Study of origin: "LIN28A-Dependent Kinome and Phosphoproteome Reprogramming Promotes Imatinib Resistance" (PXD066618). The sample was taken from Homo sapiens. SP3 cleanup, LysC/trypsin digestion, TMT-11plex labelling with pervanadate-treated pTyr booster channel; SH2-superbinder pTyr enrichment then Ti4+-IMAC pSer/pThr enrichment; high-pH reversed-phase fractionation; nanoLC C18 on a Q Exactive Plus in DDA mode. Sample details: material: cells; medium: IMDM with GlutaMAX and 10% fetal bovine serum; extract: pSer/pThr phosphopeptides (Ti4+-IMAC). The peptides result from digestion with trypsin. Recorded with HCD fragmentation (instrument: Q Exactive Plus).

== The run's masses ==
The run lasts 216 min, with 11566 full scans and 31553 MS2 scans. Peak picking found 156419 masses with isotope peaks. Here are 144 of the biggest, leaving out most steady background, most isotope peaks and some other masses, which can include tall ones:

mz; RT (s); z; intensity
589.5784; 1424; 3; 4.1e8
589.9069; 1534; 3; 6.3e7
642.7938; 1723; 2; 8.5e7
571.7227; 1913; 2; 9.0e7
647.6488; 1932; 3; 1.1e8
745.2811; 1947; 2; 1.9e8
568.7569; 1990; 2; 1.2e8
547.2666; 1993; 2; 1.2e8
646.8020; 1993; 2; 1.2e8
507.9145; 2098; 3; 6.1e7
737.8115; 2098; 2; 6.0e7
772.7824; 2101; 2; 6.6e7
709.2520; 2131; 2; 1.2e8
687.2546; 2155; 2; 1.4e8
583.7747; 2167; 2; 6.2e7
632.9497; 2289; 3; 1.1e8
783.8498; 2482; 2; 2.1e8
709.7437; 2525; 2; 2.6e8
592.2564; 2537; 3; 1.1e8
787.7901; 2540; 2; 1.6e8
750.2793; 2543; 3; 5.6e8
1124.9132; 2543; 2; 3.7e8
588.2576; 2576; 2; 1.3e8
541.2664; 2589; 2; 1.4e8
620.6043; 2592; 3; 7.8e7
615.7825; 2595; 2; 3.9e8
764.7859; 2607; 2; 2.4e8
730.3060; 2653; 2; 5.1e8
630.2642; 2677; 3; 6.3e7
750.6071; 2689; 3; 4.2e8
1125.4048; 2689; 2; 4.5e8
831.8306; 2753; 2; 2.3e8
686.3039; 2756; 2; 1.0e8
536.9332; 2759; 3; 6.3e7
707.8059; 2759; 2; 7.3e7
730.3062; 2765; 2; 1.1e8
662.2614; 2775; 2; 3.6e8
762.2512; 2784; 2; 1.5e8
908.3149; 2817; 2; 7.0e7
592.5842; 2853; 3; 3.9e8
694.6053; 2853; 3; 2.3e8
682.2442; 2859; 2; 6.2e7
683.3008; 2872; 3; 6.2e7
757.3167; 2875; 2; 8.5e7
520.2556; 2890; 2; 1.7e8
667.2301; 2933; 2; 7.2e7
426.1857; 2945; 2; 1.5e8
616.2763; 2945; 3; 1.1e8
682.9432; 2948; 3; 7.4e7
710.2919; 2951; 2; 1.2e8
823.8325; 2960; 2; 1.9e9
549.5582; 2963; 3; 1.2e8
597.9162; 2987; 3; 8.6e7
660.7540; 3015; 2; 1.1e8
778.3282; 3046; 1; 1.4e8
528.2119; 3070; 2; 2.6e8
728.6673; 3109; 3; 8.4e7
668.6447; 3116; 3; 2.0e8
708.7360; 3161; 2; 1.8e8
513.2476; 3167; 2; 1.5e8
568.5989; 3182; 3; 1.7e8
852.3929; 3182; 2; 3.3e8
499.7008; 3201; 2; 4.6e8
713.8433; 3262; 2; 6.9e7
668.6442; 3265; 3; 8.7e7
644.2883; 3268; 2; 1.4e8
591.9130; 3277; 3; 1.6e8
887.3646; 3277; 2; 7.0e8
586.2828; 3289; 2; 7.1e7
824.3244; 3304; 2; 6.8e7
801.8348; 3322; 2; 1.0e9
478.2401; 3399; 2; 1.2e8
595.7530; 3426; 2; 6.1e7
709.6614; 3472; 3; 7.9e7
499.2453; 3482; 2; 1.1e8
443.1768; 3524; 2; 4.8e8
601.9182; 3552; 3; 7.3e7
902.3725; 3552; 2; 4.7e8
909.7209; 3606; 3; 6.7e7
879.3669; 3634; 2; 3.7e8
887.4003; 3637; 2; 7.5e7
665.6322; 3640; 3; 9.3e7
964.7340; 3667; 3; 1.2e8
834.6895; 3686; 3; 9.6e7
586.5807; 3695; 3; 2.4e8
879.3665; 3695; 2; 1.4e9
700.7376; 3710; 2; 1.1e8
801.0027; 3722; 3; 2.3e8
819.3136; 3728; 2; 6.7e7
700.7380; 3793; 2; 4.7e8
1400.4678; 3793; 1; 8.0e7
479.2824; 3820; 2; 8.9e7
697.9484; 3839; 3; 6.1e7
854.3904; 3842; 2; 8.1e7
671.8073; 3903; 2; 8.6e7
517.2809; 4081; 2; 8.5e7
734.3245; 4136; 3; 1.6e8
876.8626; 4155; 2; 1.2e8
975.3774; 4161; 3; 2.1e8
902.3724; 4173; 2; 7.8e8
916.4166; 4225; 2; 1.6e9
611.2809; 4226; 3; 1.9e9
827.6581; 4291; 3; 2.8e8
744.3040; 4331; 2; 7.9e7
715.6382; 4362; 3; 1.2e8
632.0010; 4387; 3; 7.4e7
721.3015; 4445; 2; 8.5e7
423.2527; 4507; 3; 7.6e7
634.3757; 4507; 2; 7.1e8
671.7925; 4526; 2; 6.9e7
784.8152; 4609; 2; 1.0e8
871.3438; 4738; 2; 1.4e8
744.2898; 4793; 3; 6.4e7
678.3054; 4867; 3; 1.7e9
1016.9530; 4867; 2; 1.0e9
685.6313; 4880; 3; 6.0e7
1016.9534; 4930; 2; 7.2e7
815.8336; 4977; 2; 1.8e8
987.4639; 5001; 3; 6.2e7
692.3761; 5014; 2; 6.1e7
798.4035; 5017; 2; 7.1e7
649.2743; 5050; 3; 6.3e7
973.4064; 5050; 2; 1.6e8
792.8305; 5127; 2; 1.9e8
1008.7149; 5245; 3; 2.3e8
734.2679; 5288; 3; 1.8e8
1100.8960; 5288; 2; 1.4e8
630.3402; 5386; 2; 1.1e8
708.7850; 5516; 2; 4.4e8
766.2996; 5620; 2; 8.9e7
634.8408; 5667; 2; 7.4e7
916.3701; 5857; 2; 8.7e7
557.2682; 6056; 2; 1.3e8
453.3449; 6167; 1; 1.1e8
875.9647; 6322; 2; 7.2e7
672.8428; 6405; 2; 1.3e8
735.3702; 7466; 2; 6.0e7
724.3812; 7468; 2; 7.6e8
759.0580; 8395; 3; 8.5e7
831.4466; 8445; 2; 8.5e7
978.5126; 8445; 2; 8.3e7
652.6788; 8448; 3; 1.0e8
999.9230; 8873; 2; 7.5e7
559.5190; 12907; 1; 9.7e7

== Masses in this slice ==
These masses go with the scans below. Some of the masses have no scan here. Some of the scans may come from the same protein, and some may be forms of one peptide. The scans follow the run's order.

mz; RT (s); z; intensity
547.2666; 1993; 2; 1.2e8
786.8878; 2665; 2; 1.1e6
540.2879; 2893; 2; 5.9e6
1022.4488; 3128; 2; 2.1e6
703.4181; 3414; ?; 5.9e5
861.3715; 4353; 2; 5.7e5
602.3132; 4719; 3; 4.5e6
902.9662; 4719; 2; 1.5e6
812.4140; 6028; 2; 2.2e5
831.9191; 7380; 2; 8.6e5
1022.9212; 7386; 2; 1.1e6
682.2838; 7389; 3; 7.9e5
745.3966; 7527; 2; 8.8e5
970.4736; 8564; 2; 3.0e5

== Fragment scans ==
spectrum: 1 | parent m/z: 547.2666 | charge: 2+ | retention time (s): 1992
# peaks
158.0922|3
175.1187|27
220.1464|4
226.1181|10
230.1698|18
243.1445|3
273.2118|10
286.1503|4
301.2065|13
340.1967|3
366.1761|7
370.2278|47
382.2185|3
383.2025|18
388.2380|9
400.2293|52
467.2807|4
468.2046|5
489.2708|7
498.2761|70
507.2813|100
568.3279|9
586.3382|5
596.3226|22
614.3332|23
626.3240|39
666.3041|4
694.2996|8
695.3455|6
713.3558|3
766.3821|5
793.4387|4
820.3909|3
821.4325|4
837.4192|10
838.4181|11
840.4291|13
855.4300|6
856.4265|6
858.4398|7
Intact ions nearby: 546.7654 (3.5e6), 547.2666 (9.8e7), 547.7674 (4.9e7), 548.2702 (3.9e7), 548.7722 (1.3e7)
Sequence: [TMT6plex]-AS[Phospho]PEPQR
Certainty: confident
Matched peaks:
- y1, 175.1187
- y3, 400.2293
- y5, 626.3240
- b1, 301.2065
- b2, 468.2046
- b4, 694.2996
- y1-NH3, 158.0922
- y2-NH3, 286.1503
- y3-H2O, 382.2185
- y3-NH3, 383.2025
- y6-H3PO4, 695.3455
- b2-H3PO4, 370.2278
- b3-H3PO4, 467.2807
- b4-H3PO4, 596.3226
- b6-H3PO4, 821.4325
- a1, 273.2118
- a4, 666.3041
- p-H3PO4++, 498.2761
- int. PQ, 226.1181
- intact tag, 230.1698

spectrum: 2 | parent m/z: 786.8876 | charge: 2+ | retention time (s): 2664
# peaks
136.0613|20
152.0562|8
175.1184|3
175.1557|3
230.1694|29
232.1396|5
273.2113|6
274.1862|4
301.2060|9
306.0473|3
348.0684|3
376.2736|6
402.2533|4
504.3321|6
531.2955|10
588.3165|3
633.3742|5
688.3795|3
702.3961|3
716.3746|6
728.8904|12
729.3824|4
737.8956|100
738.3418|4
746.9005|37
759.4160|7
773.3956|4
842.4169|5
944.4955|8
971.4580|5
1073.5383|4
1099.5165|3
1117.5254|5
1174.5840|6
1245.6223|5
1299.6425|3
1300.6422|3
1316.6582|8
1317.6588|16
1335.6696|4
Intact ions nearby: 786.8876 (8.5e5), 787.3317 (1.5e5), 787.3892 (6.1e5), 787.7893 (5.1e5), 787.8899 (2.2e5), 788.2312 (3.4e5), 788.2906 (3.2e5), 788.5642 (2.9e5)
Sequence: [TMT6plex]-ATEGQGS[Phospho]EQK[TMT6plex]
Certainty: confident
Matched peaks:
- y1, 376.2736
- y2, 504.3321
- y3, 633.3742
- b1, 301.2060
- b2, 402.2533
- b3, 531.2955
- b4, 588.3165
- b5, 716.3746
- b6, 773.3956
- y4-H3PO4, 702.3961
- y5-H3PO4, 759.4160
- y7-H3PO4, 944.4955
- y8-H3PO4, 1073.5383
- y9-H3PO4, 1174.5840
- b7-H3PO4, 842.4169
- b8-H3PO4, 971.4580
- b9-H3PO4, 1099.5165
- a1, 273.2113
- a5, 688.3795
- p-H3PO4++, 737.8956
- intact tag, 230.1694

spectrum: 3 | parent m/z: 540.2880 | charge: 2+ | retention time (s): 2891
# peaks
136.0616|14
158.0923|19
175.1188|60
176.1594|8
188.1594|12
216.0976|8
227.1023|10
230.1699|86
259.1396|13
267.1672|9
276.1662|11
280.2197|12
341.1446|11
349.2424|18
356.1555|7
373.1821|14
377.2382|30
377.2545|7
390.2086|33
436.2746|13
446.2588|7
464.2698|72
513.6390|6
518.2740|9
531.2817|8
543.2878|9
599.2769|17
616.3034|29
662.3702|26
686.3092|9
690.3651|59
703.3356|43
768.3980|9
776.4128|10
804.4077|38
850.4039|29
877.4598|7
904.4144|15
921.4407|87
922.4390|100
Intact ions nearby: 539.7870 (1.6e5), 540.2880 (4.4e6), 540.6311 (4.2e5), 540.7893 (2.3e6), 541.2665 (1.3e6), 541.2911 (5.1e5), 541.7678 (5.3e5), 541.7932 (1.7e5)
Sequence: [TMT6plex]-FSPENTR
Certainty: confident
Matched peaks:
- y1, 175.1188
- y2, 276.1662
- y3, 390.2086
- y5, 616.3034
- y6, 703.3356
- b1, 377.2382
- b2, 464.2698
- b4, 690.3651
- b5, 804.4077
- y1-NH3, 158.0923
- y2-NH3, 259.1396
- y3-NH3, 373.1821
- y5-NH3, 599.2769
- y6-NH3, 686.3092
- b2-H2O, 446.2588
- a1, 349.2424
- a2, 436.2746
- a4, 662.3702
- a5, 776.4128
- p-H2O++, 531.2817
- int. NT, 216.0976
- int. PE, 227.1023
- int. PEN, 341.1446
- intact tag, 230.1699

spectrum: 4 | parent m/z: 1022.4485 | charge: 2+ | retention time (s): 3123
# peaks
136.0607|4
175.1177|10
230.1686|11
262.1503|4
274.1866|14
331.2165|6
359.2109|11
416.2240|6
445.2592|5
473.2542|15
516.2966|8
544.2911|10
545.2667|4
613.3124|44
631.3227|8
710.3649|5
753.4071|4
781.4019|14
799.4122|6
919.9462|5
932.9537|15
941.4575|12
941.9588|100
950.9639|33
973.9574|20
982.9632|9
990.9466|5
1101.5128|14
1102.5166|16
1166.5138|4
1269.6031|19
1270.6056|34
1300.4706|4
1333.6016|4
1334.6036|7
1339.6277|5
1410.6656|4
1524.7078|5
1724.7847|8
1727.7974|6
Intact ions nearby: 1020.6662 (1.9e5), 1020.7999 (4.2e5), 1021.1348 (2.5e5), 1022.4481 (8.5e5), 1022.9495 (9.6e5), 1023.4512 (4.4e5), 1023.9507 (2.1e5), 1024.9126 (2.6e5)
Sequence: [TMT6plex]-ENASPAPGT[Phospho]TAEEAM[Oxidation]SR
Certainty: unlikely
Not ruled out: [TMT6plex]-ENASPAPGTT[Phospho]AEEAM[Oxidation]SR - unlikely; [TMT6plex]-ENAS[Phospho]PAPGTTAEEAM[Oxidation]SR - unlikely; [TMT6plex]-ENASPAPGTTAEEAM[Oxidation]S[Phospho]R - unlikely
These differ only in where the modification sits.
Matched peaks, taking the likeliest candidate:
- y1, 175.1177
- y2, 262.1503
- b1, 359.2109
- b2, 473.2542
- b3, 544.2911
- b4, 631.3227
- b6, 799.4122
- y4-CH4SO, 416.2240
- y5-CH4SO, 545.2667
- b4-H2O, 613.3124
- b5-H2O, 710.3649
- b6-H2O, 781.4019
- a1, 331.2165
- a2, 445.2592
- a3, 516.2966
- intact tag, 230.1686

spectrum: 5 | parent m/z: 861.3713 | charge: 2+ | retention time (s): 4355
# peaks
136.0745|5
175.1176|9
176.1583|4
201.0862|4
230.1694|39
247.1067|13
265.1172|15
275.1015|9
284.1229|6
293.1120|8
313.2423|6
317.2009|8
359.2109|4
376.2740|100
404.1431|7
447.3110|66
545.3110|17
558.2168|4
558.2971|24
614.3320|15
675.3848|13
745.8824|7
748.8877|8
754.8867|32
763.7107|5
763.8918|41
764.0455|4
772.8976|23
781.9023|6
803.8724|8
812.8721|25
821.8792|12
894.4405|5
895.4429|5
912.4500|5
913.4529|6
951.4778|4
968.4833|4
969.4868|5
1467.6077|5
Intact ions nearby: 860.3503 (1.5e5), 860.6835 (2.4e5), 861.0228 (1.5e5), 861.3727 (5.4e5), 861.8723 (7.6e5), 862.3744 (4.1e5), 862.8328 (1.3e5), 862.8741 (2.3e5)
Sequence: [TMT6plex]-SLDS[Phospho]PTSS[Phospho]PGAGTR
Certainty: likely
Not ruled out: [TMT6plex]-SLDS[Phospho]PTS[Phospho]SPGAGTR - unlikely; [TMT6plex]-SLDS[Phospho]PT[Phospho]SSPGAGTR - unlikely
These differ only in where the modification sits.
Matched peaks, taking the likeliest candidate:
- y1, 175.1176
- y6, 558.2971
- b1, 317.2009
- b3, 545.3110
- y10-H3PO4, 912.4500
- b4-H3PO4, 614.3320
- intact tag, 230.1694

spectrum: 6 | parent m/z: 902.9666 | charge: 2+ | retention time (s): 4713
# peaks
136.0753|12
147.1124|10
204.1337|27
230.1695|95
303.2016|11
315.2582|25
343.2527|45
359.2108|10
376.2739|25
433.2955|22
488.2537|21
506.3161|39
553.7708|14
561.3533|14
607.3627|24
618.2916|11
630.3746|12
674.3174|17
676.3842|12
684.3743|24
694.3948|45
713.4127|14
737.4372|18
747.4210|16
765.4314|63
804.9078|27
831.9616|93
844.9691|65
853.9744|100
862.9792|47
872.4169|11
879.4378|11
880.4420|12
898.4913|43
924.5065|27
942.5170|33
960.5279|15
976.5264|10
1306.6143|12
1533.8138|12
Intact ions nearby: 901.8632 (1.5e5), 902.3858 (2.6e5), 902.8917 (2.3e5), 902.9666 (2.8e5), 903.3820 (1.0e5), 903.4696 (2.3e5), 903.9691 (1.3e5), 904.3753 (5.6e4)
Sequence: [TMT6plex]-LYTSAPNTS[Phospho]QGK[TMT6plex]
Certainty: probable
Matched peaks:
- y1, 376.2739
- y2, 433.2955
- y3, 561.3533
- b1, 343.2527
- b2, 506.3161
- b3, 607.3627
- b4, 694.3948
- b5, 765.4314
- b7, 976.5264
- y4-H3PO4, 630.3746
- y7-H3PO4, 942.5170
- b4-H2O, 676.3842
- b5-H2O, 747.4210
- a1, 315.2582
- a5, 737.4372
- p-H3PO4++, 853.9744
- imm. Y, 136.0753
- intact tag, 230.1695

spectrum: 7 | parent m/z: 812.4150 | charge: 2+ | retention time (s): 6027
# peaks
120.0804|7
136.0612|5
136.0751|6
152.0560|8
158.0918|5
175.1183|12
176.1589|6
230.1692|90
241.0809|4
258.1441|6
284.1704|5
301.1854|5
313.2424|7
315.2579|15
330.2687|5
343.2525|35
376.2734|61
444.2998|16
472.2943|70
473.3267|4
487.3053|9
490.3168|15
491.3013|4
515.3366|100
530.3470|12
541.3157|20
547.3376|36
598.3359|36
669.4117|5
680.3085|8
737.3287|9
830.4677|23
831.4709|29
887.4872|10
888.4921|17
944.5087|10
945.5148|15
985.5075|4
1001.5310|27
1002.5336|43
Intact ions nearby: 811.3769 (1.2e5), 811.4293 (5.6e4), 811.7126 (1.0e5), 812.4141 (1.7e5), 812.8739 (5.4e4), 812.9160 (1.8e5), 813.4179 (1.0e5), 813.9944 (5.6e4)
Sequence: [TMT6plex]-LEC[Trioxidation]GGGPWGNK[TMT6plex]
Certainty: probable
Matched peaks:
- y1, 376.2734
- y2, 490.3168
- y3, 547.3376
- y5, 830.4677
- y6, 887.4872
- y7, 944.5087
- y8, 1001.5310
- b1, 343.2525
- b2, 472.2943
- b4, 680.3085
- b5, 737.3287
- a1, 315.2579
- a2, 444.2998
- intact tag, 230.1692

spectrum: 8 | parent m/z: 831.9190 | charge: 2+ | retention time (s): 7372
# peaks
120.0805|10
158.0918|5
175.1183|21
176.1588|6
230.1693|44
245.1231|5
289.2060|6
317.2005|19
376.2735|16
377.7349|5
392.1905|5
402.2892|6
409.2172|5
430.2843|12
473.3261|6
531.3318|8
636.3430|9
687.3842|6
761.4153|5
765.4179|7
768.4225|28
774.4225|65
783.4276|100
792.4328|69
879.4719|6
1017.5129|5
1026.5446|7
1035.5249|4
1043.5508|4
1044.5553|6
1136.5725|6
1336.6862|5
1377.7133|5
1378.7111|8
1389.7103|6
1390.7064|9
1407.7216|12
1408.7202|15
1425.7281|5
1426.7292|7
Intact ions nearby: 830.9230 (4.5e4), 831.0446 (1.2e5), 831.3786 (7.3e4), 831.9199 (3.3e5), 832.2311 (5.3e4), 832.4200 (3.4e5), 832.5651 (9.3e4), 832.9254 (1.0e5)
Sequence: [TMT6plex]-SLTS[Phospho]SLENIFSR
Certainty: possible
Not ruled out: [TMT6plex]-SLTSS[Phospho]LENIFSR - possible
These differ only in where the modification sits.
Matched peaks, taking the likeliest candidate:
- y1, 175.1183
- y3, 409.2172
- y5, 636.3430
- b1, 317.2005
- b2, 430.2843
- b3, 531.3318
- y1-NH3, 158.0918
- y2-NH3, 245.1231
- y3-NH3, 392.1905
- b5-H3PO4, 687.3842
- b8-H3PO4, 1043.5508
- a1, 289.2060
- a2, 402.2892
- imm. F, 120.0805
- intact tag, 230.1693

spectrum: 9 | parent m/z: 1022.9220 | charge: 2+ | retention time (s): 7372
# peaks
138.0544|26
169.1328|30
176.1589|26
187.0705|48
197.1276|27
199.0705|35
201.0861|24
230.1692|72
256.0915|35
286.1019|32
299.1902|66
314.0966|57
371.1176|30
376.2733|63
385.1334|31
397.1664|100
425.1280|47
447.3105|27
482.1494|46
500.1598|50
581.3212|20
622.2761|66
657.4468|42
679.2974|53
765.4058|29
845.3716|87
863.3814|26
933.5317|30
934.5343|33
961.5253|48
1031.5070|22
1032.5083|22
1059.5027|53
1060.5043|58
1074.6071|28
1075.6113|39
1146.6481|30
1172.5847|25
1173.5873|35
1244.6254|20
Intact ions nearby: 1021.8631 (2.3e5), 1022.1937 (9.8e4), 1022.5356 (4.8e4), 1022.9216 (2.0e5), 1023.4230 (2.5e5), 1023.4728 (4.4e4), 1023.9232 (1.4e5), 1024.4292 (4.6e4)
Sequence: [TMT6plex]-S[Phospho]PQGPSPVLAEDS[Phospho]EGEG
Certainty: probable
Matched peaks:
- b1, 397.1664
- b3, 622.2761
- b4, 679.2974
- b6, 863.3814
- b8, 1059.5027
- b9, 1172.5847
- y2-H2O, 187.0705
- b4-H3PO4, 581.3212
- b6-H3PO4, 765.4058
- b6-H2O, 845.3716
- b8-H3PO4, 961.5253
- b9-H3PO4, 1074.6071
- a8, 1031.5070
- intact tag, 230.1692
- a8 isotope, 1032.5083
- b8 isotope, 1060.5043
- b9 isotope, 1173.5873

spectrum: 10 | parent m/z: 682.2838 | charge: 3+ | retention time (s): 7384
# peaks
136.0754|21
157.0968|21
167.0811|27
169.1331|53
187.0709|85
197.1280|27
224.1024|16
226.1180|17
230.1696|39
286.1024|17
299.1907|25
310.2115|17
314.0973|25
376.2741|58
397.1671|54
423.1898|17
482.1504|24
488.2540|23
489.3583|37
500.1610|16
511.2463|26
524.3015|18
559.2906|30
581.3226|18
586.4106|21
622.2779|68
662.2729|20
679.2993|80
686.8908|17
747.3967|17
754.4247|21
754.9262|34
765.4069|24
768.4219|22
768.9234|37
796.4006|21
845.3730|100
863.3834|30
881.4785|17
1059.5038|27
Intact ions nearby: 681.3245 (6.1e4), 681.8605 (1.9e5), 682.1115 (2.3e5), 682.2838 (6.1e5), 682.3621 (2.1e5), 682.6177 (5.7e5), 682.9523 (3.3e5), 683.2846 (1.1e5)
Same neutral mass as scan 9, in a different charge state and at about the same time. Shared peaks include scan 9's b1, b3, b4, b6 and b8.
Sequence: [TMT6plex]-S[Phospho]PQGPSPVLAEDS[Phospho]EGEG
Certainty: probable
Not ruled out: [TMT6plex]-S[Phospho]PQGPS[Phospho]PVLAEDSEGEG - unlikely
These differ only in where the modification sits.
Matched peaks, taking the likeliest candidate:
- b1, 397.1671
- b3, 622.2779
- b4, 679.2993
- b6, 863.3834
- b8, 1059.5038
- y2-H2O, 187.0709
- b3-H3PO4, 524.3015
- b4-H3PO4, 581.3226
- b4-NH3, 662.2729
- b6-H3PO4, 765.4069
- b6-H2O, 845.3730
- int. PV-CO, 169.1331
- int. PV, 197.1280
- int. PQ, 226.1180
- int. PVL, 310.2115
- intact tag, 230.1696

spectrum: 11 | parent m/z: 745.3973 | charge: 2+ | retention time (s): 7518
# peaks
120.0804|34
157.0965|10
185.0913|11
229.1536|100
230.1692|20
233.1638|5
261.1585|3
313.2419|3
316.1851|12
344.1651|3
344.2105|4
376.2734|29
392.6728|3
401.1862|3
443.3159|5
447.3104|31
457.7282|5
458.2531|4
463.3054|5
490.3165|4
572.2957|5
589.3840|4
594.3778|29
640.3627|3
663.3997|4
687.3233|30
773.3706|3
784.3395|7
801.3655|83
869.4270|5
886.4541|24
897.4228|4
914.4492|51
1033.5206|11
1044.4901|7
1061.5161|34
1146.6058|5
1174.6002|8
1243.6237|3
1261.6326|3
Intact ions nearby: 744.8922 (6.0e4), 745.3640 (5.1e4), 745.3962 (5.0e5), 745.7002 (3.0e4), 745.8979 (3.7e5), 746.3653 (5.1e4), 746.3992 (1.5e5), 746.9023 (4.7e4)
Sequence: [TMT6plex]-NNNDNIFLSPL
Certainty: confident
Matched peaks:
- y2, 229.1536
- y3, 316.1851
- b1, 344.2105
- b2, 458.2531
- b3, 572.2957
- b4, 687.3233
- b5, 801.3655
- b6, 914.4492
- b7, 1061.5161
- b8, 1174.6002
- b9, 1261.6326
- b5-NH3, 784.3395
- b6-NH3, 897.4228
- b7-NH3, 1044.4901
- b9-H2O, 1243.6237
- a5, 773.3706
- a6, 886.4541
- a7, 1033.5206
- a8, 1146.6058
- int. SP-CO, 157.0965
- int. SP, 185.0913
- int. IF-CO, 233.1638
- int. IF, 261.1585
- imm. F, 120.0804
- intact tag, 230.1692

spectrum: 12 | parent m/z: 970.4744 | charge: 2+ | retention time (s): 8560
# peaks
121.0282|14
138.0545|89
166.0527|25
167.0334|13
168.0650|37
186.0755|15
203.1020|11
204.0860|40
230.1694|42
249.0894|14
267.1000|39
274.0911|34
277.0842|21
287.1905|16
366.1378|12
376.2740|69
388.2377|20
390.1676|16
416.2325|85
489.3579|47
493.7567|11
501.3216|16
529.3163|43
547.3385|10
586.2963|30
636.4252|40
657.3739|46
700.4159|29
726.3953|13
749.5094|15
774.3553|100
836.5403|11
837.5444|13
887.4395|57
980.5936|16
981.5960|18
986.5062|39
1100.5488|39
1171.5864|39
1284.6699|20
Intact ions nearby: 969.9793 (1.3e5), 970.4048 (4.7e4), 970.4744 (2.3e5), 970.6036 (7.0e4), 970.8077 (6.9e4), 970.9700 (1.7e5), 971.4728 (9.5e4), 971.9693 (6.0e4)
Sequence: [TMT6plex]-NNSNDIVNAIM[Oxidation]ELTM[Oxidation]
Certainty: probable
Matched peaks:
- y1, 166.0527
- y2, 267.1000
- b5, 774.3553
- b6, 887.4395
- b7, 986.5062
- b8, 1100.5488
- b9, 1171.5864
- b10, 1284.6699
- y2-CH4SO, 203.1020
- y2-H2O, 249.0894
- int. IM[Oxidation]E, 390.1676
- intact tag, 230.1694

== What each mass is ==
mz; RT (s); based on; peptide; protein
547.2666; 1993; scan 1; [TMT6plex]-AS[Phospho]PEPQR; BAG6
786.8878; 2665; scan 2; [TMT6plex]-ATEGQGS[Phospho]EQK[TMT6plex]; SERPINC1 of Bos taurus, a contaminant
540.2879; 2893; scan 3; [TMT6plex]-FSPENTR; SERPINC1 of Bos taurus, a contaminant
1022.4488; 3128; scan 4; [TMT6plex]-ENASPAPGT[Phospho]TAEEAM[Oxidation]SR (site uncertain); BAG6
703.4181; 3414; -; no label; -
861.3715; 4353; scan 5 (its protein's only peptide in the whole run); [TMT6plex]-SLDS[Phospho]PTSS[Phospho]PGAGTR (site uncertain); GMIP (rests on one peptide)
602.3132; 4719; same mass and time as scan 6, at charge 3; [TMT6plex]-LYTSAPNTS[Phospho]QGK[TMT6plex]; DNTTIP2
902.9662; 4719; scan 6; [TMT6plex]-LYTSAPNTS[Phospho]QGK[TMT6plex]; DNTTIP2
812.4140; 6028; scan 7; [TMT6plex]-LEC[Trioxidation]GGGPWGNK[TMT6plex]; ALDH1A1
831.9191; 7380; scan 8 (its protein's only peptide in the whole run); [TMT6plex]-SLTS[Phospho]SLENIFSR (site uncertain); TBC1D4 (rests on one peptide)
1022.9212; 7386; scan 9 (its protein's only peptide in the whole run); [TMT6plex]-S[Phospho]PQGPSPVLAEDS[Phospho]EGEG; RAD9A (rests on one peptide)
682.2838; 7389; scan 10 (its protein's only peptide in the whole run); [TMT6plex]-S[Phospho]PQGPSPVLAEDS[Phospho]EGEG (site uncertain); RAD9A (rests on one peptide)
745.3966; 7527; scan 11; [TMT6plex]-NNNDNIFLSPL; SERPINC1 of Bos taurus, a contaminant
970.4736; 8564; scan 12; [TMT6plex]-NNSNDIVNAIM[Oxidation]ELTM[Oxidation]; NACA

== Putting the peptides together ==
- Scans 1 and 4: 2 peptides of Large proline-rich protein BAG6 (BAG6, P46379). These scans cover residues 963-986 of its 1132 residues.
- Scans 2, 3 and 11: 3 peptides of Antithrombin-III (SERPINC1, P41361, Bos taurus), a common contaminant. These scans cover residues 63-72, 104-114 and 262-268 of its 465 residues.